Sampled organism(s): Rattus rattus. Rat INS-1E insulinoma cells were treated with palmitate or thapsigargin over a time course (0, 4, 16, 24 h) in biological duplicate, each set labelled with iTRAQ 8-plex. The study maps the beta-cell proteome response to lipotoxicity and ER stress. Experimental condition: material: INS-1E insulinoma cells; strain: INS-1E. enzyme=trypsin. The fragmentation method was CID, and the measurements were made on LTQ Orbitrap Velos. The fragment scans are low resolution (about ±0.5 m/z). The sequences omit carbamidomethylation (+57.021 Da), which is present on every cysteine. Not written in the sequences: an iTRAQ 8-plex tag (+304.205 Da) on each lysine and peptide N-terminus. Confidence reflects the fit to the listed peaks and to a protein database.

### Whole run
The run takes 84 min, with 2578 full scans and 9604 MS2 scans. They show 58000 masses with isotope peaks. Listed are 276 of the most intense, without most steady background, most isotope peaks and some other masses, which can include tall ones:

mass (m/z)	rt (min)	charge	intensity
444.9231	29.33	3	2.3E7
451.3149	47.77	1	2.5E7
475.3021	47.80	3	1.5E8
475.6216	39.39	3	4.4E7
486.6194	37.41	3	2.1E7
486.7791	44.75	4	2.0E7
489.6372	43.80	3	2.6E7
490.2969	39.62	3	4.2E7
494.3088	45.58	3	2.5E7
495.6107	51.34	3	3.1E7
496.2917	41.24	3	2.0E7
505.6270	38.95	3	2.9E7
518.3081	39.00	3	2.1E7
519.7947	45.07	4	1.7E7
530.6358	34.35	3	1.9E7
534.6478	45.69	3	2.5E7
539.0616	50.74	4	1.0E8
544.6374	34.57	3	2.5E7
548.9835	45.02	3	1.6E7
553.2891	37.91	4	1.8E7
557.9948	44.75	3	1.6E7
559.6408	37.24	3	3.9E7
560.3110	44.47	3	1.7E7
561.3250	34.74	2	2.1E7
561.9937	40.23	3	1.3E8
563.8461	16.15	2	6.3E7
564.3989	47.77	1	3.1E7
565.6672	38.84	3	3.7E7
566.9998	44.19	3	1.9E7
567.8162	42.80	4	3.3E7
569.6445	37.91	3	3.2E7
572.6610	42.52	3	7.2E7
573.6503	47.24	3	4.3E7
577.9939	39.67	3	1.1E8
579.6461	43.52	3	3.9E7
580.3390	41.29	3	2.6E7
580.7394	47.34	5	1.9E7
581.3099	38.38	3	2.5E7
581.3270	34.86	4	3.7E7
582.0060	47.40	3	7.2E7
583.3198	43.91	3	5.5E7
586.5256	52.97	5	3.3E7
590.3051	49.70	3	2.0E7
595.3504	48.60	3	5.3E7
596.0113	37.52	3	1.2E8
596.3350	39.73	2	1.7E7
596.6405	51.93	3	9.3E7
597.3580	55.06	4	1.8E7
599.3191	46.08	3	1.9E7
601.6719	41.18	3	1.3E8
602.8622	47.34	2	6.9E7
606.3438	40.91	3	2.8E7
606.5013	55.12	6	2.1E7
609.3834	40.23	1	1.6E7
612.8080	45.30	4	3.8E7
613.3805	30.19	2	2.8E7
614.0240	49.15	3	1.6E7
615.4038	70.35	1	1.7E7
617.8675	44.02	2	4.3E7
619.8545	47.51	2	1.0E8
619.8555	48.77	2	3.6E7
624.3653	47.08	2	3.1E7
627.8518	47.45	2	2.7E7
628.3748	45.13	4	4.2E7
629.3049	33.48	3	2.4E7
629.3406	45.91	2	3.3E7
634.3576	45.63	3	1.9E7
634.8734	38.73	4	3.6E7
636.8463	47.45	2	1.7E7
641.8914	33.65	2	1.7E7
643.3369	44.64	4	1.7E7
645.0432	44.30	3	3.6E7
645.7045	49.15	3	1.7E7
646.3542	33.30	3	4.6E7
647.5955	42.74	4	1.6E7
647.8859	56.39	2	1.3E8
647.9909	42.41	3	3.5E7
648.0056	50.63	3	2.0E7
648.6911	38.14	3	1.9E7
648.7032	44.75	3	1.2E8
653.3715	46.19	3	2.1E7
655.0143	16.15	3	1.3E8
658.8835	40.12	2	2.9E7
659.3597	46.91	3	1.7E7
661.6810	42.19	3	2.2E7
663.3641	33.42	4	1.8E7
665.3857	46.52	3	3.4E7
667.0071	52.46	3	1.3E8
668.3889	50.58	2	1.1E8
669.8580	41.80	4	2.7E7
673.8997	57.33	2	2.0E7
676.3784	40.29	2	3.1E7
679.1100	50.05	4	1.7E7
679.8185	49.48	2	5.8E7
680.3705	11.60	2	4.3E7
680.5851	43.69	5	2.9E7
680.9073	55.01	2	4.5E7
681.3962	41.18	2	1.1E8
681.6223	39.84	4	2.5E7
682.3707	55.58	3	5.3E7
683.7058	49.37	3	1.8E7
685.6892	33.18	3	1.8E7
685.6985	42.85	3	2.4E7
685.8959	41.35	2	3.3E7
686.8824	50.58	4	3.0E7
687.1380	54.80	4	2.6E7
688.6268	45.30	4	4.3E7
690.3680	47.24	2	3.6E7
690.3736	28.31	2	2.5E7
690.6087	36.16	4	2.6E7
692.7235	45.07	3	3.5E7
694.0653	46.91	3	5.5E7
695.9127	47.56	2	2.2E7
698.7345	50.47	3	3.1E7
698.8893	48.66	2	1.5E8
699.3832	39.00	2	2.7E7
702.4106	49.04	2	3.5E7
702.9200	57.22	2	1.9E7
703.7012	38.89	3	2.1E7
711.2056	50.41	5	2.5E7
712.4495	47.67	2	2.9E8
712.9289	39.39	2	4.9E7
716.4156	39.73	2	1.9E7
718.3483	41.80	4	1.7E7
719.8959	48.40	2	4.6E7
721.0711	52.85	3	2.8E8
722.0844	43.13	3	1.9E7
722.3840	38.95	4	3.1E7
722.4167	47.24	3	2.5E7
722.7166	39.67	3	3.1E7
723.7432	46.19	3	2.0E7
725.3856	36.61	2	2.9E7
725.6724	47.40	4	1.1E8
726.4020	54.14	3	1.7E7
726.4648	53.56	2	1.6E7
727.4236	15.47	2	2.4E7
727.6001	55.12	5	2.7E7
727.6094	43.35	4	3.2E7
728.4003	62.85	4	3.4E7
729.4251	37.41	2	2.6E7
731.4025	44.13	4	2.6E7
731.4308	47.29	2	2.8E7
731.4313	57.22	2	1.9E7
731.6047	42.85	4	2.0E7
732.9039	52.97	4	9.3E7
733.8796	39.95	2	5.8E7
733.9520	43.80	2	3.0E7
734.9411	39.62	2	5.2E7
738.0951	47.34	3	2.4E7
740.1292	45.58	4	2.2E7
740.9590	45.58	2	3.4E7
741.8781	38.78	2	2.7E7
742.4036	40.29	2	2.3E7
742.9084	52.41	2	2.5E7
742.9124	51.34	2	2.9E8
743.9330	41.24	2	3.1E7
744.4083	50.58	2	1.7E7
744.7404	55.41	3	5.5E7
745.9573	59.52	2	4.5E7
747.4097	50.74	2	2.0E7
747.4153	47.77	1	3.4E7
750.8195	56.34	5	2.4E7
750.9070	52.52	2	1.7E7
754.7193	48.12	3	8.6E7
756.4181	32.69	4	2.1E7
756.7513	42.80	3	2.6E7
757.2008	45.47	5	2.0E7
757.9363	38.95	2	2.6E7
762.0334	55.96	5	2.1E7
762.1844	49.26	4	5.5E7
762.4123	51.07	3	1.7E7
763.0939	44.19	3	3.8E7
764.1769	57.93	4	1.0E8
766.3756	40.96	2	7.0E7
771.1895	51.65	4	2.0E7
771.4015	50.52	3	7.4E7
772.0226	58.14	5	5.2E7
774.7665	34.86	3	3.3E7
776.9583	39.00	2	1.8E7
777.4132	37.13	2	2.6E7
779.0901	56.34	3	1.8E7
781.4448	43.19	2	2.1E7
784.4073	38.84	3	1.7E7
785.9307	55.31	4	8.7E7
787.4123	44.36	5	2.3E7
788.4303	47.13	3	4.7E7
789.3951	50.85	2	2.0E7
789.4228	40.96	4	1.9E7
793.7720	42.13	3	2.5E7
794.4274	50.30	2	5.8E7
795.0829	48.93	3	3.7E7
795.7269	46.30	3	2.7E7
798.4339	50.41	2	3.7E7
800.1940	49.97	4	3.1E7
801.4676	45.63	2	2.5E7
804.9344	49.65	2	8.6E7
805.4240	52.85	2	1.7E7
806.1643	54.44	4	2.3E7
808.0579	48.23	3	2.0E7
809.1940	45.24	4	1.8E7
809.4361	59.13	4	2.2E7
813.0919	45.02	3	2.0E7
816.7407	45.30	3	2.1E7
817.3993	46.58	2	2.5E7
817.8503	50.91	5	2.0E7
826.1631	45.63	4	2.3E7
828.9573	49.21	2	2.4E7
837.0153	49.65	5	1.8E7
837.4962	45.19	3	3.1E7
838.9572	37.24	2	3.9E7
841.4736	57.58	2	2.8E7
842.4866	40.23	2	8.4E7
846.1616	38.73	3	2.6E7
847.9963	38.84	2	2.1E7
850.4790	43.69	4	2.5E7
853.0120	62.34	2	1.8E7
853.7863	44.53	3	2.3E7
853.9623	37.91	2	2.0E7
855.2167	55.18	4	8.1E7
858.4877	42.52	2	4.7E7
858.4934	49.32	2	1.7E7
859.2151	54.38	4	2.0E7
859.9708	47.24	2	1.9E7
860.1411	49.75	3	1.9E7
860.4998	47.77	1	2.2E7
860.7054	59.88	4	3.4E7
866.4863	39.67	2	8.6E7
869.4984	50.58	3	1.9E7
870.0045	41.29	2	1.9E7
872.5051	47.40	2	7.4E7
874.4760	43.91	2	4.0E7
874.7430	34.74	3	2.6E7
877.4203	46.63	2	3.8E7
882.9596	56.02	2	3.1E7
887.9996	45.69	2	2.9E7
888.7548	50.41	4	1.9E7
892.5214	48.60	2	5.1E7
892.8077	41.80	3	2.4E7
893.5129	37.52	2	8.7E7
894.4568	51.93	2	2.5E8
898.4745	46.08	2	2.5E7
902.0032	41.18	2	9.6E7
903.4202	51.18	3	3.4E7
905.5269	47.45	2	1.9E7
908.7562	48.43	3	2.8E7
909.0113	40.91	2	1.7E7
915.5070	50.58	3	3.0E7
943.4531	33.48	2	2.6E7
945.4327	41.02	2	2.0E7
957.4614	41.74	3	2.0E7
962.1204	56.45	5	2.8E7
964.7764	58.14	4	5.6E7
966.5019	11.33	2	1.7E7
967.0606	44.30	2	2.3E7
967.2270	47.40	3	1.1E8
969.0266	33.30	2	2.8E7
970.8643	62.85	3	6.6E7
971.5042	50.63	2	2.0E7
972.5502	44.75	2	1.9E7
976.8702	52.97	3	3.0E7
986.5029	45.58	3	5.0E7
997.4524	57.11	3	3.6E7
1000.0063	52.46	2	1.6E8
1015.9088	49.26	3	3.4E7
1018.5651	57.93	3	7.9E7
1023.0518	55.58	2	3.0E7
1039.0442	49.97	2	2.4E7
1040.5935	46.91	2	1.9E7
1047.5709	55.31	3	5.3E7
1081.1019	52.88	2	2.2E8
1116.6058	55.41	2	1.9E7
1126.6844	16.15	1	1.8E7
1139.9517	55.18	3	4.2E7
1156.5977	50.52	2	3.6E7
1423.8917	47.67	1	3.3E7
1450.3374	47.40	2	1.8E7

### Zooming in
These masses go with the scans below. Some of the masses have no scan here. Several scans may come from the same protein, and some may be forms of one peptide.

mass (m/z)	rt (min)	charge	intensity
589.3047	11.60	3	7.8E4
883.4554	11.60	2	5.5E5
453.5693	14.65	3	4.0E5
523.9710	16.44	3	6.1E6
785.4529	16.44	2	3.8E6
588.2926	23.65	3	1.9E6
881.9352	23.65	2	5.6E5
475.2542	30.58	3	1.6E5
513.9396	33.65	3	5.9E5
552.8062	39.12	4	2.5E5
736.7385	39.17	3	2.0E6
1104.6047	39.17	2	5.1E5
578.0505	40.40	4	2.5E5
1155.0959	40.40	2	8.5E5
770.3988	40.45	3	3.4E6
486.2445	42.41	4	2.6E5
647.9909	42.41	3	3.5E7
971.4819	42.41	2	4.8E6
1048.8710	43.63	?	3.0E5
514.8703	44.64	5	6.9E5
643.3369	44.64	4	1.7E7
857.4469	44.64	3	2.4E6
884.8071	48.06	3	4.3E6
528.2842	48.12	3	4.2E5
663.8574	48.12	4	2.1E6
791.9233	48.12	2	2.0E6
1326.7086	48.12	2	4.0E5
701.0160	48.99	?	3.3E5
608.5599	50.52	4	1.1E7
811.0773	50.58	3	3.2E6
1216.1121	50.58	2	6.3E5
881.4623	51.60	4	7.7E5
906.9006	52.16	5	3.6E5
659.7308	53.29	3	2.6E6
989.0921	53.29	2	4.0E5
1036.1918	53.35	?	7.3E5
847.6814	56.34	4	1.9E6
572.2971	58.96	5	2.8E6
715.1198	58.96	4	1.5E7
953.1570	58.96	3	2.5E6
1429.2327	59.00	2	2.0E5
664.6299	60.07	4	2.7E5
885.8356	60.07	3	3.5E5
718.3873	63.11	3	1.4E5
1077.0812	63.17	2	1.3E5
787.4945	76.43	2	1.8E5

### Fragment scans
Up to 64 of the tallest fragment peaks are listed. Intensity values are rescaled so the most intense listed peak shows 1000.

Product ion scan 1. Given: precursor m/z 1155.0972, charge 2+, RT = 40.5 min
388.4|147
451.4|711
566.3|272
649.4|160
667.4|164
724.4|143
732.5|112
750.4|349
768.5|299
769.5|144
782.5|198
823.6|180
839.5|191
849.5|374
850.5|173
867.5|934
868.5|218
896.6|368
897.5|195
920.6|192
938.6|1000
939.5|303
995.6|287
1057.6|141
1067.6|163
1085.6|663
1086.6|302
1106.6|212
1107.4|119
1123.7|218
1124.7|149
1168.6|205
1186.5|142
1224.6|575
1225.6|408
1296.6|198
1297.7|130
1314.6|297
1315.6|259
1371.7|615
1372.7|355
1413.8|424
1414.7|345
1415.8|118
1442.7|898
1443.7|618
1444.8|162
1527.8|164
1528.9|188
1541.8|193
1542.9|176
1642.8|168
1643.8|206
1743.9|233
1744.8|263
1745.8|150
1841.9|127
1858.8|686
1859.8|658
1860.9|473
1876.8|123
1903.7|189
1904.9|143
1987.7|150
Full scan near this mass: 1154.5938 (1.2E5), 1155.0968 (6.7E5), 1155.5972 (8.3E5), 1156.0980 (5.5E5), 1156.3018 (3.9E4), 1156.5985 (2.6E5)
Marked peaks: y1 +K = 451.4; y4 +SED = 782.5; y5 +N = 896.6; y6 +V = 995.6; y7 +Q = 1123.7; y8 +T = 1224.6; y9 +F = 1371.7; y10 +A = 1442.7; y11 +V = 1541.8; y12 +T = 1642.8; b3 +TCT = 667.4; b4 +T = 768.5; b5 +V = 867.5; b6 +A = 938.6; b7 +F = 1085.6; b8 +T = 1186.5; b9 +Q = 1314.6; b10 +V = 1413.8; b11 +N = 1527.8; b14 +SED = 1858.8; y7-NH3 = 1106.6; b3-H2O = 649.4; b4-H2O = 750.4; b5-H2O = 849.5; b6-H2O = 920.6; b7-H2O = 1067.6; b8-H2O = 1168.6; b14-NH3 = 1841.9; a5 = 839.5; a7 = 1057.6; b2 or y2 = 566.3; b13 or y13 = 1743.9; b4 isotope = 769.5; b5-H2O isotope = 850.5; b5 isotope = 868.5; y5 isotope = 897.5; b6 isotope = 939.5; b7 isotope = 1086.6; y7-NH3 isotope = 1107.4; y7 isotope = 1124.7; y8 isotope = 1225.6; b9 isotope = 1315.6; y9 isotope = 1372.7; b10 isotope = 1414.7; y10 isotope = 1443.7; b11 isotope = 1528.9; y11 isotope = 1542.9; y12 isotope = 1643.8; b14 isotope = 1859.8
Possible peptides:
- TCTTVAFTQVNSEDK - high, 99%

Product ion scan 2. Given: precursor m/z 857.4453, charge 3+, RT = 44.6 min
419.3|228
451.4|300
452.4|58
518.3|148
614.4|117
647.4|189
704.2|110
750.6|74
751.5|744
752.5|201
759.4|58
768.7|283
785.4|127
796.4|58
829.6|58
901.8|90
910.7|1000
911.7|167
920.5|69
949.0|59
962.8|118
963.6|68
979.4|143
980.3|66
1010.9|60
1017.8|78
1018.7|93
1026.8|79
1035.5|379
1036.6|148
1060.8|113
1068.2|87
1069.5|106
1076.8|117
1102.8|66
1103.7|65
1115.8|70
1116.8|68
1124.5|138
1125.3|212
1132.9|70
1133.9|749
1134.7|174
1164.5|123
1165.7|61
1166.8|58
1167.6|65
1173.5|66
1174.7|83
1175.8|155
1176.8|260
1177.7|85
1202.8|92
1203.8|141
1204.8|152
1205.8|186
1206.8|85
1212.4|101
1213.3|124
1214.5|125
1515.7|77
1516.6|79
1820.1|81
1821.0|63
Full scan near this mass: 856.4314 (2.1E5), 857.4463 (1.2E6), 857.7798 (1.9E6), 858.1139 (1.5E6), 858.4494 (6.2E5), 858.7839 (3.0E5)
Marked peaks: y1 +K = 451.4; y2 +Y = 614.4; y3 +H = 751.5; y9 2+ = 704.2; y10 2+ +E = 768.7; y14 2+ = 962.8; y16 2+ +VE = 1076.8; b1 +N = 419.3; b2 +V = 518.3; b6 = 920.5; b7 +D = 1035.5; b8 +E = 1164.5; b12 2+ = 796.4; b14 +LD = 1820.1; b14 2+ = 910.7; b16 2+ +HY = 1060.8; y7-H2O = 1204.8; y7-NH3 = 1205.8; y10-H2O 2+ = 759.4; b3 or y8 2+ = 647.4; y5 or b15 2+ = 979.4; y1 isotope = 452.4; y3 isotope = 752.5; b7 isotope = 1036.6; y7-NH3 isotope = 1206.8; b14 isotope = 1821.0
Possible peptides:
- NVESGEDELASRLDHYK - high, 99%

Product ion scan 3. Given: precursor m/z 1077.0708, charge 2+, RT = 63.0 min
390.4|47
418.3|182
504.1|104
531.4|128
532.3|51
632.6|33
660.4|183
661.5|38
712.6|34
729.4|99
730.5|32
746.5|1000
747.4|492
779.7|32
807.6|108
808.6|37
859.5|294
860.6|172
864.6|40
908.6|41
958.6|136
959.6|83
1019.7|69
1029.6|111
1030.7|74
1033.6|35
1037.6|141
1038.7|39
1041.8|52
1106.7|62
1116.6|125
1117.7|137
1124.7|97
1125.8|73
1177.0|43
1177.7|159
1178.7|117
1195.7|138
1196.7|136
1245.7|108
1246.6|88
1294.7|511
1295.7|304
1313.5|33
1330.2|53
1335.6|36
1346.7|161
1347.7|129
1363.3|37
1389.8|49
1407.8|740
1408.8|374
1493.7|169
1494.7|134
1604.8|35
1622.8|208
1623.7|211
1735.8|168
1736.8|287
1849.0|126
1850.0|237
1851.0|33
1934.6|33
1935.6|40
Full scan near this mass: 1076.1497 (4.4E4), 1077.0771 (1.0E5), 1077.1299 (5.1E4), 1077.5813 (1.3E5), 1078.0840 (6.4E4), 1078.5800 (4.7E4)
Marked peaks: y5 = 746.5; y6 +I = 859.5; y7 +V = 958.6; y8 +A = 1029.6; y9 +S = 1116.6; y10 +E = 1245.7; y11 +T = 1346.7; y12 +F = 1493.7; y13 +E = 1622.8; y14 +I = 1735.8; b1 +L = 418.3; b2 +I = 531.4; b3 +E = 660.4; b4 +F = 807.6; b5 +T = 908.6; b6 +E = 1037.6; b7 +S = 1124.7; b8 +A = 1195.7; b9 +V = 1294.7; b10 +I = 1407.8; b13 +PQW[+31.9898] = 1851.0; y5-NH3 = 729.4; y13-H2O = 1604.8; b6-H2O = 1019.7; b7-H2O = 1106.7; b8-H2O = 1177.7; b10-H2O = 1389.8; a1 = 390.4; a3 = 632.6; b2 isotope = 532.3; b3 isotope = 661.5; y5-NH3 isotope = 730.5; y5 isotope = 747.4; b4 isotope = 808.6; y6 isotope = 860.6; y7 isotope = 959.6; y8 isotope = 1030.7; b6 isotope = 1038.7; b7 isotope = 1125.8; b8-H2O isotope = 1178.7; y10 isotope = 1246.6; b9 isotope = 1295.7; y11 isotope = 1347.7; b10 isotope = 1408.8; y12 isotope = 1494.7; y13 isotope = 1623.7
Possible peptides:
- LIEFTESAVIPQW[+31.9898]QR - fairly high, 90%

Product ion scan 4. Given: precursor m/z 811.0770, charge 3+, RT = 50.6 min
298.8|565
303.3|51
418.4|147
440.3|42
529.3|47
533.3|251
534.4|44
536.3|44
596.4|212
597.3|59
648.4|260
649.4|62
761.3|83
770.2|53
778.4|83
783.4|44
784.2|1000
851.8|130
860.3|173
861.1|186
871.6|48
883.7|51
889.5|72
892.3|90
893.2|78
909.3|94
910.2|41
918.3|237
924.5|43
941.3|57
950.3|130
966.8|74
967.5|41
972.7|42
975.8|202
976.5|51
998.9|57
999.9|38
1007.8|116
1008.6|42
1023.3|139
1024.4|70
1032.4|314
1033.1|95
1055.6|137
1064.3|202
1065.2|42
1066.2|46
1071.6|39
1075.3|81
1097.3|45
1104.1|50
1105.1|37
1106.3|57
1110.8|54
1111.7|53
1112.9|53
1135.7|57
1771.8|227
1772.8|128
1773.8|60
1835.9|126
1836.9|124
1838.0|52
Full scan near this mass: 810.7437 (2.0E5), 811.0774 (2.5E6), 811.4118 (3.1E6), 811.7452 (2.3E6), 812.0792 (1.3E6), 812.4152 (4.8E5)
Marked peaks: y2 +QR = 303.3; y4 +HR = 596.4; y4 2+ = 298.8; y14 2+ = 892.3; y15 2+ +D = 950.3; y16 2+ +D = 1007.8; b1 +I = 418.4; b2 +D = 533.3; b3 +D = 648.4; b4 +L = 761.3; b5 +Q = 889.5; b7 +M[+15.9949]V = 1135.7; b12 2+ = 861.1; b13 +D = 1835.9; b13 2+ = 918.3; y7-NH3 = 924.5; b5-H2O = 871.6; b2 isotope = 534.4; y4 isotope = 597.3; b3 isotope = 649.4; b13 isotope = 1836.9
Possible peptides:
- IDDLQM[+15.9949]VLNQTEDHRQR - high, 99%

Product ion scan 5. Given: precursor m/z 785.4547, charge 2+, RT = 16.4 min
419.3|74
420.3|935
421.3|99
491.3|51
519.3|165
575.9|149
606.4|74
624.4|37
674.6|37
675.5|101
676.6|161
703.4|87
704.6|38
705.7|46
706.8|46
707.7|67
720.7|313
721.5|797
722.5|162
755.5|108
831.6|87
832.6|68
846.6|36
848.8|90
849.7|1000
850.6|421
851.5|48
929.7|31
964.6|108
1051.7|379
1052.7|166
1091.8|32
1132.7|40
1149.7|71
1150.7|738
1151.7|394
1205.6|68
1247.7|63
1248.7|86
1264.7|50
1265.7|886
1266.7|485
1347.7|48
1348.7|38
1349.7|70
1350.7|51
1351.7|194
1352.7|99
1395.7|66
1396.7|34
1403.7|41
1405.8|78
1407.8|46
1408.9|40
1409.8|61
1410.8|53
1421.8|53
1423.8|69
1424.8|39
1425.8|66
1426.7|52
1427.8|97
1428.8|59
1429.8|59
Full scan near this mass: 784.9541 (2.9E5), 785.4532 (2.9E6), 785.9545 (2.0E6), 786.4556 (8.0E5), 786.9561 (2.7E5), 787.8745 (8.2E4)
Marked peaks: y3 +KLR = 720.7; y4 +E = 849.7; y5 +D = 964.6; y6 +S = 1051.7; y7 +V = 1150.7; y7 2+ = 575.9; b1 +D = 420.3; b2 +V = 519.3; b3 +S = 606.4; b4 +D = 721.5; b7 +EKL = 1395.7; y4-H2O = 831.6; y7-H2O = 1132.7; b4-H2O = 703.4; b6-H2O = 1264.7; a2 = 491.3; b1 isotope = 421.3; b4-H2O isotope = 704.6; b4 isotope = 722.5; y4 isotope = 850.6; y6 isotope = 1052.7; y7 isotope = 1151.7; b7 isotope = 1396.7
Possible peptides:
- DVSDEKLR - high, 99%

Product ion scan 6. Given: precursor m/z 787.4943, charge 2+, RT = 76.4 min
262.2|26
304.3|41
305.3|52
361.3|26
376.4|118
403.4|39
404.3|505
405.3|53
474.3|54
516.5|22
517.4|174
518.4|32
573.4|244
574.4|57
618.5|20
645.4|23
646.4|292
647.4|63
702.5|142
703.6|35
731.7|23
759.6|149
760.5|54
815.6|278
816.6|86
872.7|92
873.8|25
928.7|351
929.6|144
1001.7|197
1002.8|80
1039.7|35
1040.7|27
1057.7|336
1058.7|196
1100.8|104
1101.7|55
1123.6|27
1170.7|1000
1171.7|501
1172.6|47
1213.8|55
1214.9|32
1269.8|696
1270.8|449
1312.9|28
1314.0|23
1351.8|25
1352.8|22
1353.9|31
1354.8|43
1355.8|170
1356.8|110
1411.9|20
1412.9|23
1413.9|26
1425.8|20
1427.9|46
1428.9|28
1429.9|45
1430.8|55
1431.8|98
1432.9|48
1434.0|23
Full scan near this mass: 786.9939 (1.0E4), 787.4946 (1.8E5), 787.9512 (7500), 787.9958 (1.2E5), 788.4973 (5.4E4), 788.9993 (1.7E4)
Marked peaks: y2 +SR = 262.2; y3 +V = 361.3; y4 +L = 474.3; y5 +V = 573.4; y6 +E = 702.5; y7 +L = 815.6; y8 +I = 928.7; y9 +E = 1057.7; y10 +L = 1170.7; b1 +V = 404.3; b2 +L = 517.4; b3 +E = 646.4; b4 +I = 759.6; b5 +L = 872.7; b6 +E = 1001.7; b7 +V = 1100.8; b8 +L = 1213.8; b9 +V = 1312.9; y9-H2O = 1039.7; a1 = 376.4; a3 = 618.5; a4 = 731.7; b1 isotope = 405.3; b2 isotope = 518.4; y5 isotope = 574.4; b3 isotope = 647.4; y6 isotope = 703.6; b4 isotope = 760.5; y7 isotope = 816.6; b5 isotope = 873.8; y8 isotope = 929.6; b6 isotope = 1002.8; y9 isotope = 1058.7; b7 isotope = 1101.7; y10 isotope = 1171.7; b8 isotope = 1214.9; b9 isotope = 1314.0
Possible peptides:
- VLEILEVLVSR - high, 99%

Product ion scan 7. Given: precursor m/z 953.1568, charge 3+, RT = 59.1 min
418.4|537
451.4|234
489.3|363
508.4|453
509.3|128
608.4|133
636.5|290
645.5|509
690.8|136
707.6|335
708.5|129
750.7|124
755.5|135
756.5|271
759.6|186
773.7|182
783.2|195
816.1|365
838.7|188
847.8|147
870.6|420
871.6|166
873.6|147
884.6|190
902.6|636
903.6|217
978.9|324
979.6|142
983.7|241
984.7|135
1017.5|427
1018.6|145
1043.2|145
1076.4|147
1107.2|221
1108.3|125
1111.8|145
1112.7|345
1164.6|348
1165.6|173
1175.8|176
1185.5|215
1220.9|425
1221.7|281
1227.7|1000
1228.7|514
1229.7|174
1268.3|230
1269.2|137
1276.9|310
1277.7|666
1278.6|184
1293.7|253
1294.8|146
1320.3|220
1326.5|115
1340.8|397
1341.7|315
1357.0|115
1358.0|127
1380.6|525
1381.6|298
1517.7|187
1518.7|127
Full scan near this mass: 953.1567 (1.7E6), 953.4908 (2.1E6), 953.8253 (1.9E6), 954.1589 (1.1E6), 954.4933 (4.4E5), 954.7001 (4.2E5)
Marked peaks: y1 +K = 451.4; y2 +G = 508.4; y3 +H = 645.5; y5 +EQ = 902.6; y6 +D = 1017.5; y7 +F = 1164.6; y8 +E = 1293.7; y9 +S = 1380.6; y9 2+ = 690.8; y10 +H = 1517.7; y10 2+ = 759.6; y11 2+ +L = 816.1; y12 2+ +D = 873.6; y15 2+ +YLE = 1076.4; y16 2+ +A = 1111.8; y17 2+ +F = 1185.5; y18 2+ +A = 1220.9; b1 +L = 418.4; b2 +A = 489.3; b3 +F = 636.5; b4 +A = 707.6; b5 +Y = 870.6; b6 +L = 983.7; b7 +E = 1112.7; b8 +D = 1227.7; b9 +L = 1340.8; b11 2+ +HS = 783.2; b12 2+ +E = 847.8; b14 2+ +FD = 978.9; b15 2+ +E = 1043.2; b16 2+ +Q = 1107.2; b17 2+ +H = 1175.8; y4-H2O = 755.5; y4-NH3 = 756.5; a3 = 608.4; y2 isotope = 509.3; b4 isotope = 708.5; b5 isotope = 871.6; y5 isotope = 903.6; b6 isotope = 984.7; y6 isotope = 1018.6; y7 isotope = 1165.6; b8 isotope = 1228.7; y8 isotope = 1294.8; b9 isotope = 1341.7; y9 isotope = 1381.6; y10 isotope = 1518.7
Possible peptides:
- LAFAYLEDLHSEFDEQHGK - high, 99%

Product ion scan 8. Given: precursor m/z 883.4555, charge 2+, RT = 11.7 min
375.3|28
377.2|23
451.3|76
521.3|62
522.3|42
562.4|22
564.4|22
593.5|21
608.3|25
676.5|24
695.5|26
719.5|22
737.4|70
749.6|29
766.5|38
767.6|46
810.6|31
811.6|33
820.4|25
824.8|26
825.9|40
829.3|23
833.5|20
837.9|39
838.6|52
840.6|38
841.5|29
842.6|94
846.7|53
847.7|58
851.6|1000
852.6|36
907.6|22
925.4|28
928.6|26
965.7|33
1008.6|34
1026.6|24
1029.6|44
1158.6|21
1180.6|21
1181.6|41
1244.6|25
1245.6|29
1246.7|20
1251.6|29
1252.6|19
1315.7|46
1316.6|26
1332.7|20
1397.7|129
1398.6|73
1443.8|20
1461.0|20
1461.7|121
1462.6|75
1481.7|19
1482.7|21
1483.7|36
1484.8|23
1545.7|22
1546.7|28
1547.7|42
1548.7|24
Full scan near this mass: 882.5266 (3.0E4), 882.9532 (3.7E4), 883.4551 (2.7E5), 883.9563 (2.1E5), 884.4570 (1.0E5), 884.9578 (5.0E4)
Marked peaks: y1 +K = 451.3; y3 +AA = 593.5; y6 +STM[+15.9949] = 928.6; y7 +T = 1029.6; y8 +E = 1158.6; y9 +S = 1245.6; b2 +SE = 521.3; b3 +S = 608.3; b4 +E = 737.4; b6 +TS = 925.4; b7 +T = 1026.6; b9 +M[+15.9949]A = 1244.6; b10 +A = 1315.7; b4-H2O = 719.5; b5-H2O = 820.4; y9 isotope = 1246.7; b10 isotope = 1316.6
Possible peptides:
- SESETSTM[+15.9949]AAK - high, 99%

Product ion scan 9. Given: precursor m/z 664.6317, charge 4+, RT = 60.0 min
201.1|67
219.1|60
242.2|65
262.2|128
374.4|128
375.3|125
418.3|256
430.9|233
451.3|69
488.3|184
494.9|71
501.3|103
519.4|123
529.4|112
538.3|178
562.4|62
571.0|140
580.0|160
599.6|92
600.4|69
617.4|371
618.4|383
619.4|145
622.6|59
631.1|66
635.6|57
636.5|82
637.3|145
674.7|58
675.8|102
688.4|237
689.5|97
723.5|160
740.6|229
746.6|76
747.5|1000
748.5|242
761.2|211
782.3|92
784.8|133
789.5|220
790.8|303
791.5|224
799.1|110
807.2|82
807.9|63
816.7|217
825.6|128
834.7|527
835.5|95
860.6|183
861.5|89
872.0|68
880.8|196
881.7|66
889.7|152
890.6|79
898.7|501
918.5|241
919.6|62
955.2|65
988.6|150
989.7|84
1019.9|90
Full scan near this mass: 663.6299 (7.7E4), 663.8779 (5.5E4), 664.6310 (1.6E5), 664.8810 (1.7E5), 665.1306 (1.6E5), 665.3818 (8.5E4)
Marked peaks: y2 +SR = 262.2; y3 +L = 375.3; y4 +L = 488.3; y5 +E = 617.4; y6 +A = 688.4; y7 +T = 789.5; y8 +E = 918.5; y9 2+ +K = 675.8; y10 2+ +E = 740.6; y11 2+ +T = 790.8; y12 2+ +S = 834.7; y13 2+ +Q = 898.7; y14 2+ +L = 955.2; b1 +I = 418.3; b2 +T = 519.4; b3 +V = 618.4; b4 +E = 747.5; b5 +L = 860.6; b6 +Q = 988.6; y12-H2O 2+ = 825.6; b2-H2O = 501.3; y15 2+ or b13 2+ = 1019.9; b3 isotope = 619.4; y6 isotope = 689.5; b4 isotope = 748.5; b5 isotope = 861.5; y8 isotope = 919.6; b6 isotope = 989.7
Possible peptides:
- ITVELQSTEKETAELLSR - high, 99%

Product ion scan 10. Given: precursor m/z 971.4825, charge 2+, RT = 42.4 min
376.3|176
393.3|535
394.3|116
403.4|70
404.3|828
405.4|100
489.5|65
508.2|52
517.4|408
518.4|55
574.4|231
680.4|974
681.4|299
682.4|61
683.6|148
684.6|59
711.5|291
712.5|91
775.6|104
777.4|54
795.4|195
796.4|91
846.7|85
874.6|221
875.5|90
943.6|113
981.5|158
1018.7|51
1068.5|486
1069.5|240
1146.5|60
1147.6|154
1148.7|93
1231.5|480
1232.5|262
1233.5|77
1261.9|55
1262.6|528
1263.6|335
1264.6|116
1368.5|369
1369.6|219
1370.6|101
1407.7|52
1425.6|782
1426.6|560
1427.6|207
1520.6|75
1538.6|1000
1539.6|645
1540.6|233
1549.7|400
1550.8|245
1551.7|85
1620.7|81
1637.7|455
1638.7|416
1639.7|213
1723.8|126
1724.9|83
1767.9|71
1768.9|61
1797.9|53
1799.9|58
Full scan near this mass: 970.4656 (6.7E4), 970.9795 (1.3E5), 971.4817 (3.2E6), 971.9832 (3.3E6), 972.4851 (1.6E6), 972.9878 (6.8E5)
Marked peaks: y3 +AFR = 393.3; y4 +D = 508.2; y6 +AT = 680.4; y7 +D = 795.4; y9 +GE = 981.5; y10 +S = 1068.5; y11 +Y = 1231.5; y12 +H = 1368.5; y13 +G = 1425.6; y14 +I = 1538.6; b1 +V = 404.3; b2 +I = 517.4; b3 +G = 574.4; b4 +H = 711.5; b5 +Y = 874.6; b7 +SG = 1018.7; b8 +E = 1147.6; b9 +D = 1262.6; b12 +ATD = 1549.7; b12 2+ = 775.6; b13 +A = 1620.7; b14 +F = 1767.9; y7-H2O = 777.4; y13-H2O = 1407.7; y14-H2O = 1520.6; b6-H2O = 943.6; a1 = 376.3; a2 = 489.5; a4 = 683.6; a5 = 846.7; y3 isotope = 394.3; b1 isotope = 405.4; b2 isotope = 518.4; y6 isotope = 681.4; b4 isotope = 712.5; y7 isotope = 796.4; b5 isotope = 875.5; y10 isotope = 1069.5; b8 isotope = 1148.7; y11 isotope = 1232.5; b9 isotope = 1263.6; y12 isotope = 1369.6; y13 isotope = 1426.6; y14 isotope = 1539.6; b12 isotope = 1550.8; b14 isotope = 1768.9
Possible peptides:
- VIGHYSGEDATDAFR - high, 99%

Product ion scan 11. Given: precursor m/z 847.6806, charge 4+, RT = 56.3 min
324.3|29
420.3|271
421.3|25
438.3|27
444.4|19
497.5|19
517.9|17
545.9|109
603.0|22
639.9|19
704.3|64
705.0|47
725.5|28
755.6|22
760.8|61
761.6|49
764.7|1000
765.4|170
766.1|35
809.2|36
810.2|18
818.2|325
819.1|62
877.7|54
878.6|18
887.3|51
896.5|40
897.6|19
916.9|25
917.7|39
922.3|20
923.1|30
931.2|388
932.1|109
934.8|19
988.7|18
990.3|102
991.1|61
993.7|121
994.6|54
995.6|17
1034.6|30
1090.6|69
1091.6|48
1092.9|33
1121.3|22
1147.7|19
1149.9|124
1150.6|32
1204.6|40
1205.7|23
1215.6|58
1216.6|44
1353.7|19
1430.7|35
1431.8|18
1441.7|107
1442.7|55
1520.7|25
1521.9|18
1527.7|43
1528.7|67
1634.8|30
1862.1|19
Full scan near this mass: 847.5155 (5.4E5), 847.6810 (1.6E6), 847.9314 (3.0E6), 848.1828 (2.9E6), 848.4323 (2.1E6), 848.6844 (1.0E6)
Marked peaks: y7 = 896.5; y8 +P = 993.7; y9 +P = 1090.6; y9 2+ = 545.9; y10 +G = 1147.7; y11 +G = 1204.6; y11 2+ = 603.0; y13 +PE = 1430.7; y14 +P = 1527.7; y14 2+ = 764.7; y16 2+ +PE = 877.7; y26 3+ = 990.3; b1 +D = 420.3; b5 = 887.3; b6 +F = 1034.6; b10 = 1520.7; b11 +N = 1634.8; b11 2+ = 818.2; b13 2+ +PE = 931.2; b17 2+ = 1121.3; b18 2+ +G = 1149.9; y5-NH3 = 725.5; b1 isotope = 421.3; y7 isotope = 897.6; y8 isotope = 994.6; y9 isotope = 1091.6; y11 isotope = 1205.7; y13 isotope = 1431.8; b10 isotope = 1521.9
Possible peptides:
- DPVRDFPFELNPEPPEGGPPGPW[+31.9898]VLHR - medium, 80%
- something unlisted - very low, 20%

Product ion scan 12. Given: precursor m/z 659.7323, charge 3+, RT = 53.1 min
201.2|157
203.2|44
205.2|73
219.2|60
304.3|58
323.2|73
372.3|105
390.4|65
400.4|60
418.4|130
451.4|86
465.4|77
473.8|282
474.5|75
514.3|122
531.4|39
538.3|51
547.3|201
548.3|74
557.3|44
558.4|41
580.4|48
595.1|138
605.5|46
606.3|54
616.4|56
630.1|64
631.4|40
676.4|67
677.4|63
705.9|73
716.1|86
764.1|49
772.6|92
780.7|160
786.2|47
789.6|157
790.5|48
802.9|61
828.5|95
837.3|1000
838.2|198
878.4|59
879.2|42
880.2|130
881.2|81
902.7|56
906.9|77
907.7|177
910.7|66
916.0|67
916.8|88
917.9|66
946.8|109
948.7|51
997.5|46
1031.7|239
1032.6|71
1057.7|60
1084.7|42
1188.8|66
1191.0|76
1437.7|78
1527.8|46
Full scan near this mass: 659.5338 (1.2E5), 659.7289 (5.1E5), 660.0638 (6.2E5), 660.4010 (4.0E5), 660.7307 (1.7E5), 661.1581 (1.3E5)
Marked peaks: y1 +K = 451.4; y2 +E = 580.4; y5 +PLR = 946.8; y5 2+ = 473.8; y7 +IE = 1188.8; y7 2+ = 595.1; y9 2+ +EI = 716.1; y10 2+ +E = 780.7; b1 +I = 418.4; b2 +E = 547.3; b3 +E = 676.4; b4 +I = 789.6; b5 +I = 902.7; b6 +E = 1031.7; b10 2+ = 764.1; a1 = 390.4; b2 isotope = 548.3; b4 isotope = 790.5; b6 isotope = 1032.6
Possible peptides:
- IEEIIEPLREK - high, 99%

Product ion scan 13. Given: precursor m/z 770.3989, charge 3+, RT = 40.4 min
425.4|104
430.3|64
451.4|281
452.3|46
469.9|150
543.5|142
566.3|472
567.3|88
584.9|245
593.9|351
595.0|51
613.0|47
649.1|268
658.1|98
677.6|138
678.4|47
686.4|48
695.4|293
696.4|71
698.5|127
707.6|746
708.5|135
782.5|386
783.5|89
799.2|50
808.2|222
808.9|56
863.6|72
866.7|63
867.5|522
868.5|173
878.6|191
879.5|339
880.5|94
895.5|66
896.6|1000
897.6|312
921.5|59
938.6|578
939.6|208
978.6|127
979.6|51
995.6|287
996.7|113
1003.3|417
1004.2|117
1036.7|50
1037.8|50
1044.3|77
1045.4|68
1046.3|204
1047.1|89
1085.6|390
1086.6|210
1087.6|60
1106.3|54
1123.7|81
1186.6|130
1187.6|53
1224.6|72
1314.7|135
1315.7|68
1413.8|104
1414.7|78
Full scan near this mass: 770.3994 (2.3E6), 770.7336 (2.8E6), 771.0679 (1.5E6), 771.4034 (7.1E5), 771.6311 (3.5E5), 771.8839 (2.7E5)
The same neutral mass as scan 1, in a different charge state and at about the same time. The peaks in common include scan 1's b9, b10, y1, y4, y5, y6, y7 and y8.
Marked peaks: y1 +K = 451.4; y3 +ED = 695.4; y4 +S = 782.5; y5 +N = 896.6; y6 +V = 995.6; y7 +Q = 1123.7; y8 +T = 1224.6; y8 2+ = 613.0; y9 2+ +F = 686.4; b5 = 867.5; b6 +A = 938.6; b6 2+ = 469.9; b7 +F = 1085.6; b7 2+ = 543.5; b8 +T = 1186.6; b8 2+ = 593.9; b9 +Q = 1314.7; b9 2+ = 658.1; b10 +V = 1413.8; b10 2+ = 707.6; b12 2+ +NS = 808.2; y5-H2O = 878.6; y5-NH3 = 879.5; y6-NH3 = 978.6; b8-H2O 2+ = 584.9; b9-H2O 2+ = 649.1; b10-H2O 2+ = 698.5; b12-H2O 2+ = 799.2; b2 or y2 = 566.3; y9-H2O 2+ or y3-H2O = 677.6; y1 isotope = 452.3; y3 isotope = 696.4; y4 isotope = 783.5; b5 isotope = 868.5; y5-NH3 isotope = 880.5; y5 isotope = 897.6; b6 isotope = 939.6; y6-NH3 isotope = 979.6; y6 isotope = 996.7; b7 isotope = 1086.6; b8 isotope = 1187.6; b9 isotope = 1315.7; b10 isotope = 1414.7
Possible peptides:
- TCTTVAFTQVNSEDK - high, 99%

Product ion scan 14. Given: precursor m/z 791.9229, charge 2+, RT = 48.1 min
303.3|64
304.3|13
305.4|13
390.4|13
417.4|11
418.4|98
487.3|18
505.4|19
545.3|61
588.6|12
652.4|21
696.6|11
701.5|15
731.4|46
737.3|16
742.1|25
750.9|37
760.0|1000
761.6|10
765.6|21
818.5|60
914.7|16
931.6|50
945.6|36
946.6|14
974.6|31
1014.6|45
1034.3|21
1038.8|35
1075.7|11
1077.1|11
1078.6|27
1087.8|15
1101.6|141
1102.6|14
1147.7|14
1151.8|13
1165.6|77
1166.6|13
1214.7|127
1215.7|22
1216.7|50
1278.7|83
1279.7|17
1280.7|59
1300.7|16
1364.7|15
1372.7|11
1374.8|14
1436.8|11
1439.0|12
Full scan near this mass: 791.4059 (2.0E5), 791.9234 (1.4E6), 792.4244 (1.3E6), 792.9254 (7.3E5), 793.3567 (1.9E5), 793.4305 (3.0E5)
Marked peaks: y2 +QR = 303.3; y4 +LE = 545.3; y6 +GE = 731.4; y7 +S = 818.5; y8 +L = 931.6; y9 +M[+15.9949] = 1078.6; y10 +S = 1165.6; b1 +L = 418.4; b3 +SM[+15.9949] = 652.4; b4 +L = 765.6; b7 +SGE = 1038.8; b9 +LE = 1280.7; y10 isotope = 1166.6
Possible peptides:
- LSM[+15.9949]LSGELEQR - high, 99%

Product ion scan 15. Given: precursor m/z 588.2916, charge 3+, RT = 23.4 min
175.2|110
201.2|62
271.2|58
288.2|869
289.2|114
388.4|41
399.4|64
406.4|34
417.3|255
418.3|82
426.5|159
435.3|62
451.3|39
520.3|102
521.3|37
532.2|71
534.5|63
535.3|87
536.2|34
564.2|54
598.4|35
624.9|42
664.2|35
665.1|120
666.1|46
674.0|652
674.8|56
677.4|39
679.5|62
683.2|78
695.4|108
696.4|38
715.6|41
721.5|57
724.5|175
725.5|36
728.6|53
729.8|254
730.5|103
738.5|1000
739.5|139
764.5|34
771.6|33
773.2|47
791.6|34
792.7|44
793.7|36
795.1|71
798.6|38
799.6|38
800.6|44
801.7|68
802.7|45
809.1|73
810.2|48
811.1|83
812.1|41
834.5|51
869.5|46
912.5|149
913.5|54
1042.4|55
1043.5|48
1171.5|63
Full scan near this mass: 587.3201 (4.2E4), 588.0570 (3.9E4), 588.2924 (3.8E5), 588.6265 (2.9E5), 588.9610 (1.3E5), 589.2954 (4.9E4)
Marked peaks: y1 +R = 175.2; y2 +I = 288.2; y3 +E = 417.3; y5 +YD = 695.4; y6 2+ +R = 426.5; y10 2+ = 679.5; b1 +T = 406.4; b2 +N = 520.3; b5 +YND = 912.5; b8 2+ +RYD = 674.0; b9 2+ +E = 738.5; b10 2+ +I = 795.1; y2-NH3 = 271.2; y5-H2O = 677.4; b8-H2O 2+ = 665.1; b9-H2O 2+ or b9-NH3 2+ = 729.8; y3 isotope = 418.3; b2 isotope = 521.3; y5 isotope = 696.4; b5 isotope = 913.5
Possible peptides:
- TNYNDRYDEIR - high, 99%

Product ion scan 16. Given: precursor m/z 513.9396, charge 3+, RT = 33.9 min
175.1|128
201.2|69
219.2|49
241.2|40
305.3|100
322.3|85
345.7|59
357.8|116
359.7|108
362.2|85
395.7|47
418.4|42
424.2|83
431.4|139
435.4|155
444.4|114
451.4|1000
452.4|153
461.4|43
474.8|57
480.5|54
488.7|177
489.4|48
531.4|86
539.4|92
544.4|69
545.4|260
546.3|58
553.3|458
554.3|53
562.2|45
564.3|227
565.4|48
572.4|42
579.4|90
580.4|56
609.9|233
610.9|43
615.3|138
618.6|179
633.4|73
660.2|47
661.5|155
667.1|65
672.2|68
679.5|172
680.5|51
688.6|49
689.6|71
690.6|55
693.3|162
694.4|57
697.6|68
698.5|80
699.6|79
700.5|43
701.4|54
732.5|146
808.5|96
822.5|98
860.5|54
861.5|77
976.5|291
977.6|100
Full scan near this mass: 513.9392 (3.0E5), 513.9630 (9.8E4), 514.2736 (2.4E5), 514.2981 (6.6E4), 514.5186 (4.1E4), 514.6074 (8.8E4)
Marked peaks: y1 +R = 175.1; y2 +F = 322.3; y3 +L = 435.4; y4 +E = 564.3; y5 +E = 693.3; y6 +E = 822.5; b1 +R = 461.4; b3 2+ +QE = 359.7; b4 2+ +E = 424.2; b5 +E = 976.5; b5 2+ = 488.7; b6 2+ +E = 553.3; b7 2+ +L = 609.9; y8-H2O 2+ = 531.4; b2-NH3 = 572.4; b3-NH3 = 701.4; y4 isotope = 565.4; y5 isotope = 694.4; b5 isotope = 977.6
Possible peptides:
- RQEEEELFR - high, 99%

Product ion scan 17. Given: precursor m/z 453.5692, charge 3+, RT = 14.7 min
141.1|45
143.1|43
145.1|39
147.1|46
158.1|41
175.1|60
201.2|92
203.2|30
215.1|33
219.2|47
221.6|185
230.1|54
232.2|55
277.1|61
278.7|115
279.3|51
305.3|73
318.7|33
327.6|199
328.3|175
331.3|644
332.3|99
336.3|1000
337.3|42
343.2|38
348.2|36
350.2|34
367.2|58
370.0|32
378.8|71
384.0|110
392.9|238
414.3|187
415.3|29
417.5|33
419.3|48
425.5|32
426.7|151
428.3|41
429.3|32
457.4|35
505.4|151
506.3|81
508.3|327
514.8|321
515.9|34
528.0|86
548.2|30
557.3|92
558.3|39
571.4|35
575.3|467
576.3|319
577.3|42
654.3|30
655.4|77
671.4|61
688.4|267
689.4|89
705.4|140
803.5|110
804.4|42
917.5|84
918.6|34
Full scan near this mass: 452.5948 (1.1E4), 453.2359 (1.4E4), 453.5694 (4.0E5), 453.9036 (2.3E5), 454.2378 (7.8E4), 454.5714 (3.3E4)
Marked peaks: y1 +R = 175.1; y2 +G = 232.2; y3 +V = 331.3; y5 +ED = 575.3; y6 +L = 688.4; y7 +D = 803.5; y8 +N = 917.5; b1 2+ +H = 221.6; b2 2+ +N = 278.7; b3 +D = 671.4; b3 2+ = 336.3; b4 2+ +L = 392.9; b5 2+ +E = 457.4; b6 2+ +D = 514.8; y1-NH3 = 158.1; y4-H2O = 428.3; y5-H2O = 557.3; b3-NH3 = 654.3; b4-H2O 2+ = 384.0; a1 = 414.3; y6 isotope = 689.4; y7 isotope = 804.4; y8 isotope = 918.6
Possible peptides:
- HNDLEDVGR - high, 99%

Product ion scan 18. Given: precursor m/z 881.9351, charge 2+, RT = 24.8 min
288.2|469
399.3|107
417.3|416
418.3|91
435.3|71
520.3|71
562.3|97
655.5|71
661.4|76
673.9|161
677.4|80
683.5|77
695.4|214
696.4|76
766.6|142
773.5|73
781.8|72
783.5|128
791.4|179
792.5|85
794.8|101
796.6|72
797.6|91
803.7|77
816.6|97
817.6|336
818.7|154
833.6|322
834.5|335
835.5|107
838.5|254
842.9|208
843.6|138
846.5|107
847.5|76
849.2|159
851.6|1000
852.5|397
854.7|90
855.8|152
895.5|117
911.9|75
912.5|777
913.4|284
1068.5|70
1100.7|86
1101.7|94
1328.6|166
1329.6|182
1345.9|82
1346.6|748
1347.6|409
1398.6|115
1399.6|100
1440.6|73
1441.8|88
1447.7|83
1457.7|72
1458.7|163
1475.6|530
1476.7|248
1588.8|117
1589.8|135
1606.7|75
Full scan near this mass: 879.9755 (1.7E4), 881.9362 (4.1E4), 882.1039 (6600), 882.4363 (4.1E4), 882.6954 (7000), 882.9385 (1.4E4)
The same neutral mass as scan 15, at another charge. The peaks in common include that scan's b2, b5, b8 2+, y2, y3 and y5.
Marked peaks: y2 +IR = 288.2; y3 +E = 417.3; y5 +YD = 695.4; y6 +R = 851.6; b2 +TN = 520.3; b3 +Y = 683.5; b4 +N = 797.6; b5 +D = 912.5; b6 +R = 1068.5; b8 +YD = 1346.6; b8 2+ = 673.9; b9 +E = 1475.6; b10 +I = 1588.8; y3-H2O = 399.3; y5-H2O = 677.4; b5-NH3 = 895.5; b8-H2O = 1328.6; b8-NH3 = 1329.6; b9-H2O = 1457.7; b9-NH3 = 1458.7; a3 = 655.5; a9 = 1447.7; y3 isotope = 418.3; y5 isotope = 696.4; y6 isotope = 852.5; b5 isotope = 913.4; b8 isotope = 1347.6; b9 isotope = 1476.7; b10 isotope = 1589.8
Possible peptides:
- TNYNDRYDEIR - high, 99%

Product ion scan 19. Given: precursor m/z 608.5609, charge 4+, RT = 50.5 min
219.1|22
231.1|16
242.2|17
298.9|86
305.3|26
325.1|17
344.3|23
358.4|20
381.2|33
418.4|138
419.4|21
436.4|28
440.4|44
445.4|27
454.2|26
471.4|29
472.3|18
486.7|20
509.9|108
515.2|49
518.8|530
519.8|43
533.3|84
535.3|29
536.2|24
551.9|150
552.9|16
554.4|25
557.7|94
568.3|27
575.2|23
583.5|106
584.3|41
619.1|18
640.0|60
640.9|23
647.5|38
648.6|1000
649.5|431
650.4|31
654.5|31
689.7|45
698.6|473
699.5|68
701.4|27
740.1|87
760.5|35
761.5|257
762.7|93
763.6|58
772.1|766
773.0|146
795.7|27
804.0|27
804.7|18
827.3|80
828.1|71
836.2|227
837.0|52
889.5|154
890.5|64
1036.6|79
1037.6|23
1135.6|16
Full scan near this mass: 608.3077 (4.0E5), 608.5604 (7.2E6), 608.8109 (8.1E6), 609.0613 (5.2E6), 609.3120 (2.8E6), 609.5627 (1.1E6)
The same neutral mass as scan 4, at another charge and at about the same time. Shared peaks include scan 4's b1, b2, b4, b5, b7 and y4 2+.
Marked peaks: y4 2+ = 298.9; y7 2+ +TED = 471.4; y8 2+ +Q = 535.3; y10 2+ +LN = 648.6; y11 2+ +V = 698.6; y12 2+ +M[+15.9949] = 772.1; y13 2+ +Q = 836.2; y13 3+ = 557.7; b1 +I = 418.4; b2 +D = 533.3; b4 +DL = 761.5; b5 +Q = 889.5; b6 +M[+15.9949] = 1036.6; b6 2+ = 518.8; b7 +V = 1135.6; y9-H2O 2+ = 583.5; y13-H2O 2+ or y13-NH3 2+ = 827.3; b1 isotope = 419.4; b4 isotope = 762.7; b5 isotope = 890.5; b6 isotope = 1037.6
Possible peptides:
- IDDLQM[+15.9949]VLNQTEDHRQR - high, 99%

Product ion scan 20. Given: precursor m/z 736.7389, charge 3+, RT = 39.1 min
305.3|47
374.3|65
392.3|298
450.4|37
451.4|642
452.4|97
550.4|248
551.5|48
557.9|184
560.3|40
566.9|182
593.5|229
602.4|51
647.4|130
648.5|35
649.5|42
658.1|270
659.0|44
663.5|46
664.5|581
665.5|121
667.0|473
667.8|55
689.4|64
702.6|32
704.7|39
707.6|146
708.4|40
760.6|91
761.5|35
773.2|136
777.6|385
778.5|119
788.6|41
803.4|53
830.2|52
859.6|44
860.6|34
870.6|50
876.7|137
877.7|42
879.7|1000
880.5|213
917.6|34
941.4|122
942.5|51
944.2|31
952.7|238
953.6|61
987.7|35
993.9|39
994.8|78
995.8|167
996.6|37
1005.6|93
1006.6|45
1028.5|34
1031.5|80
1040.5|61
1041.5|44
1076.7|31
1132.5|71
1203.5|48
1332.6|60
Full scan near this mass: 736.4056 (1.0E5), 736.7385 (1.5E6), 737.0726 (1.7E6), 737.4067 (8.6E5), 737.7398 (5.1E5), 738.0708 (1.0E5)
Marked peaks: y1 +K = 451.4; y2 +V = 550.4; y3 +N = 664.5; y4 +L = 777.6; y5 +V = 876.7; y6 +E = 1005.6; y7 +A = 1076.7; y12 2+ = 760.6; b1 +S = 392.3; b3 +PA = 560.3; b4 +E = 689.4; b5 +N = 803.4; b7 +GG = 917.6; b8 +N = 1031.5; b9 +T = 1132.5; b9 2+ = 566.9; b10 +A = 1203.5; b10 2+ = 602.4; b11 +E = 1332.6; b11 2+ = 667.0; b13 2+ +VL = 773.2; b15 2+ +NV = 879.7; y3-NH3 = 647.4; y5-NH3 = 859.6; y6-H2O = 987.7; b9-H2O 2+ = 557.9; b10-H2O 2+ = 593.5; b11-H2O 2+ = 658.1; b12-H2O 2+ = 707.6; y1 isotope = 452.4; y2 isotope = 551.5; y3-NH3 isotope = 648.5; y3 isotope = 665.5; y4 isotope = 778.5; y5 isotope = 877.7; y6 isotope = 1006.6
Possible peptides:
- SPAENGGNTAEVLNVK - high, 99%

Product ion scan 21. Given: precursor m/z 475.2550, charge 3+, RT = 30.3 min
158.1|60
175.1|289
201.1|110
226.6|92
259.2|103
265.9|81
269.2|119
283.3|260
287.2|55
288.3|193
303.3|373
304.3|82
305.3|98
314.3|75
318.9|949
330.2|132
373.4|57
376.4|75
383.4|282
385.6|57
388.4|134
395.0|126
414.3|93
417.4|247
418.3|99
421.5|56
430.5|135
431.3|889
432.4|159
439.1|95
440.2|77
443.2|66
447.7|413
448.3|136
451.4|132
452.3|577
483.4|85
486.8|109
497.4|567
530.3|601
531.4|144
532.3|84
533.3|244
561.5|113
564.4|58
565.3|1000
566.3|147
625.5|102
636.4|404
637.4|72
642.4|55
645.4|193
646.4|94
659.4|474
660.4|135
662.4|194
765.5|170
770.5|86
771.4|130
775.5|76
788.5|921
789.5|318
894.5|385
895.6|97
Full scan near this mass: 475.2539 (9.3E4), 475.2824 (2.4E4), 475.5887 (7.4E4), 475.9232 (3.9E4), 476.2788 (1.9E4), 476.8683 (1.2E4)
Marked peaks: y1 +R = 175.1; y2 +Q = 303.3; y3 +Q = 431.3; y4 +V = 530.3; y4 2+ = 265.9; y5 +E = 659.4; y5 2+ = 330.2; y6 +E = 788.5; y6 2+ = 395.0; y7 2+ +A = 430.5; y8 2+ +I = 486.8; b1 +M[+15.9949] = 452.3; b2 +I = 565.3; b3 +A = 636.4; b3 2+ = 318.9; b4 +E = 765.5; b4 2+ = 383.4; b5 +E = 894.5; b5 2+ = 447.7; b6 2+ +V = 497.4; b7 2+ +Q = 561.5; b8 2+ +Q = 625.5; y1-NH3 = 158.1; y5-NH3 = 642.4; y6-H2O = 770.5; y6-NH3 = 771.4; y3 isotope = 432.4; y4 isotope = 531.4; b2 isotope = 566.3; b3 isotope = 637.4; y5 isotope = 660.4; y6 isotope = 789.5; b5 isotope = 895.6
Possible peptides:
- M[+15.9949]IAEEVQQR - high, 99%

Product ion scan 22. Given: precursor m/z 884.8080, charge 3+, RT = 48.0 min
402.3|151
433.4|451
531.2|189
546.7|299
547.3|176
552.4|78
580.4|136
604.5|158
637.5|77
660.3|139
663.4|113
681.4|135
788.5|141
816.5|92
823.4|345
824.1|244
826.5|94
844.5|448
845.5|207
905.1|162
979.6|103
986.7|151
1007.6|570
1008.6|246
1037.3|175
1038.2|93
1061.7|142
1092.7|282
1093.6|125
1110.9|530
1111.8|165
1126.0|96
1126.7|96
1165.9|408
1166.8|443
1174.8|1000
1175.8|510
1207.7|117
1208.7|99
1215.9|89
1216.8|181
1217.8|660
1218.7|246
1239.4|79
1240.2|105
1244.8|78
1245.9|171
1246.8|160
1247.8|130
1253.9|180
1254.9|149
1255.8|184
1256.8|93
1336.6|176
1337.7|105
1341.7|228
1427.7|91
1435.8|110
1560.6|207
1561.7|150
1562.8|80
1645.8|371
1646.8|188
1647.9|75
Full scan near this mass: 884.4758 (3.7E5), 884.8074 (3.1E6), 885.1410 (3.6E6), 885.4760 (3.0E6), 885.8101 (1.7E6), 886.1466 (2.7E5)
Marked peaks: y3 +VQR = 402.3; y4 +E = 531.2; y5 +E = 660.3; y6 +K = 1092.7; y7 +D = 1207.7; y7 2+ = 604.5; y8 +E = 1336.6; y9 +V = 1435.8; y11 +PL = 1645.8; y11 2+ = 823.4; y12 2+ +Y = 905.1; y13 2+ +Y = 986.7; y14 2+ +T = 1037.3; y15 2+ +F = 1110.9; b1 +Q = 433.4; b2 +F = 580.4; b3 +T = 681.4; b4 +Y = 844.5; b5 +Y = 1007.6; b7 +PL = 1217.8; b10 +VED = 1560.6; b12 2+ +KE = 1061.7; b13 2+ +E = 1126.0; b3-H2O = 663.4; b4-H2O = 826.5; b14-H2O 2+ = 1166.8; a2 = 552.4; a4 = 816.5; a5 = 979.6; b4 isotope = 845.5; b5 isotope = 1008.6; y6 isotope = 1093.6; y7 isotope = 1208.7; b7 isotope = 1218.7; y8 isotope = 1337.7; b10 isotope = 1561.7; y11 isotope = 1646.8
Possible peptides:
- QFTYYPLVEDKEEVQR - high, 99%

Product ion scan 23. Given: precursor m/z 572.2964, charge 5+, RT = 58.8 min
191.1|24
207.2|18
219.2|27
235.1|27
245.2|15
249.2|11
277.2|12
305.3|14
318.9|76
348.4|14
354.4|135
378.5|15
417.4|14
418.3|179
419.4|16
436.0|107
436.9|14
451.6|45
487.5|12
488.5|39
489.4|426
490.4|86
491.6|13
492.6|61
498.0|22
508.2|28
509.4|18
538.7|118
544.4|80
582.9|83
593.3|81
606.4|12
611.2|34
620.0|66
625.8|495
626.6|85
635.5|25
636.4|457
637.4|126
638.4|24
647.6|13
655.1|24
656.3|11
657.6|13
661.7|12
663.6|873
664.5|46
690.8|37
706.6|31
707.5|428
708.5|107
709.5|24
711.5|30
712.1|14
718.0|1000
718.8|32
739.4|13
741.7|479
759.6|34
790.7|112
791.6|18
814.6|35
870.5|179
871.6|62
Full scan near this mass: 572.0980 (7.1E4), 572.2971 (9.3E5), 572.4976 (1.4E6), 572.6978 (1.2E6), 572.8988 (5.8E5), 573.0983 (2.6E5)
Same neutral mass as scan 7, at another charge and at about the same time. Shared peaks include that scan's b1, b2, b3, b4, b5, y9 2+ and y10 2+.
Marked peaks: y9 2+ = 690.8; y10 2+ +H = 759.6; y13 3+ +EDL = 625.8; y14 3+ +L = 663.6; y15 3+ +Y = 718.0; y16 3+ +A = 741.7; y17 3+ +F = 790.7; b1 +L = 418.3; b2 +A = 489.4; b3 +F = 636.4; b4 +A = 707.5; b4 2+ = 354.4; b5 +Y = 870.5; b5 2+ = 436.0; y7 2+ or y12 3+ = 582.9; b1 isotope = 419.4; b3 isotope = 637.4; b4 isotope = 708.5; b5 isotope = 871.6
Possible peptides:
- LAFAYLEDLHSEFDEQHGK - high, 99%

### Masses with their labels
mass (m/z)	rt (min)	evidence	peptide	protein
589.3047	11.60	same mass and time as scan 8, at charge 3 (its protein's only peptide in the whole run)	SESETSTM[+15.9949]AAK	Ark2n (rests on one peptide)
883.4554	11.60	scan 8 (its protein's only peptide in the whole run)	SESETSTM[+15.9949]AAK	Ark2n (rests on one peptide)
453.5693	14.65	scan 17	HNDLEDVGR	Aars2
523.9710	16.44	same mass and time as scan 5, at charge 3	DVSDEKLR	Cs
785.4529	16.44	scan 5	DVSDEKLR	Cs
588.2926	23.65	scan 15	TNYNDRYDEIR	Rpl7a
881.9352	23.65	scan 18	TNYNDRYDEIR	Rpl7a
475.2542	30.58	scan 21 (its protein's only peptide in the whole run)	M[+15.9949]IAEEVQQR	L2hgdh (rests on one peptide)
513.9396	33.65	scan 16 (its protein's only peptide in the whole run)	RQEEEELFR	Gigyf1 (rests on one peptide)
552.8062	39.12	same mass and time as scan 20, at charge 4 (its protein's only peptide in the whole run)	SPAENGGNTAEVLNVK	Mylk (rests on one peptide)
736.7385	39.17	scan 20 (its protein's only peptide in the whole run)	SPAENGGNTAEVLNVK	Mylk (rests on one peptide)
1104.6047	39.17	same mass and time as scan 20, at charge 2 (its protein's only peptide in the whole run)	SPAENGGNTAEVLNVK	Mylk (rests on one peptide)
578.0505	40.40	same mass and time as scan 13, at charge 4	TCTTVAFTQVNSEDK	Rpl7a
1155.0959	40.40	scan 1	TCTTVAFTQVNSEDK	Rpl7a
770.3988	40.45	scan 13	TCTTVAFTQVNSEDK	Rpl7a
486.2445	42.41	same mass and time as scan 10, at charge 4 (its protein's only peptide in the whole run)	VIGHYSGEDATDAFR	Fads2 (rests on one peptide)
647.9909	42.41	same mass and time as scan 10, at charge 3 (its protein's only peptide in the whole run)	VIGHYSGEDATDAFR	Fads2 (rests on one peptide)
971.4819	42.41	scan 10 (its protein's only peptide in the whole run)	VIGHYSGEDATDAFR	Fads2 (rests on one peptide)
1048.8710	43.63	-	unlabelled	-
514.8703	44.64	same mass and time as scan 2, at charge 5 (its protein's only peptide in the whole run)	NVESGEDELASRLDHYK	Pgam5 (rests on one peptide)
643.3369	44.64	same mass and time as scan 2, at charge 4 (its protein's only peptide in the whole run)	NVESGEDELASRLDHYK	Pgam5 (rests on one peptide)
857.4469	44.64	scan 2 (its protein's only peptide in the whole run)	NVESGEDELASRLDHYK	Pgam5 (rests on one peptide)
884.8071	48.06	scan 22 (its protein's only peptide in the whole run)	QFTYYPLVEDKEEVQR	Nfkb2 (rests on one peptide)
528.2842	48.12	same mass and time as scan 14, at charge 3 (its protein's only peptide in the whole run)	LSM[+15.9949]LSGELEQR	Ccdc92 (rests on one peptide)
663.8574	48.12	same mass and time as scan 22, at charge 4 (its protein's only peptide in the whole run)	QFTYYPLVEDKEEVQR	Nfkb2 (rests on one peptide)
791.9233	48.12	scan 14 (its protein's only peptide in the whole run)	LSM[+15.9949]LSGELEQR	Ccdc92 (rests on one peptide)
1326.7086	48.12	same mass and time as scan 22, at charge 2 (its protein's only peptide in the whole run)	QFTYYPLVEDKEEVQR	Nfkb2 (rests on one peptide)
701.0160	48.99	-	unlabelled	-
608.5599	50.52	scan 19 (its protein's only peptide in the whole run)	IDDLQM[+15.9949]VLNQTEDHRQR	Atp6v0a1 (rests on one peptide)
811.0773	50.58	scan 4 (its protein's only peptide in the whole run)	IDDLQM[+15.9949]VLNQTEDHRQR	Atp6v0a1 (rests on one peptide)
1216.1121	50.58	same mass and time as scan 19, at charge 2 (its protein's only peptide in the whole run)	IDDLQM[+15.9949]VLNQTEDHRQR	Atp6v0a1 (rests on one peptide)
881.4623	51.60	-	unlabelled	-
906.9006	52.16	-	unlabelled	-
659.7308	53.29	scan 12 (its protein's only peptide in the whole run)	IEEIIEPLREK	Uxs1 (rests on one peptide)
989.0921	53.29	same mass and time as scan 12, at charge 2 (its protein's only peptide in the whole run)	IEEIIEPLREK	Uxs1 (rests on one peptide)
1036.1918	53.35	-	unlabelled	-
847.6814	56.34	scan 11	DPVRDFPFELNPEPPEGGPPGPW[+31.9898]VLHR (uncertain)	Scyl1, if the peptide is right
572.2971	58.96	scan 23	LAFAYLEDLHSEFDEQHGK	Sec22b
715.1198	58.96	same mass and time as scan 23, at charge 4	LAFAYLEDLHSEFDEQHGK	Sec22b
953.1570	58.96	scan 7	LAFAYLEDLHSEFDEQHGK	Sec22b
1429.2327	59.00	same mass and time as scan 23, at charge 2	LAFAYLEDLHSEFDEQHGK	Sec22b
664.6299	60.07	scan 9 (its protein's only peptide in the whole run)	ITVELQSTEKETAELLSR	Inpp1 (rests on one peptide)
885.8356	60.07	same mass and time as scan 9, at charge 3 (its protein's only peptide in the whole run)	ITVELQSTEKETAELLSR	Inpp1 (rests on one peptide)
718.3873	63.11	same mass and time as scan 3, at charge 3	LIEFTESAVIPQW[+31.9898]QR	Aars2
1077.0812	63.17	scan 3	LIEFTESAVIPQW[+31.9898]QR	Aars2
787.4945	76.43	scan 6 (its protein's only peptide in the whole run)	VLEILEVLVSR	Rilpl1 (rests on one peptide)

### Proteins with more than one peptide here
- Scans 1, 13, 15 and 18: 2 peptides of Large ribosomal subunit protein eL8 (Rpl7a, P62425, Rattus norvegicus). These scans cover residues 198-212 and 224-234 of its 266 residues.
- Scans 3 and 17: 2 peptides of Alanine--tRNA ligase, mitochondrial (Aars2, D3ZX08, Rattus norvegicus). These scans cover residues 110-118 and 827-841 of its 985 residues.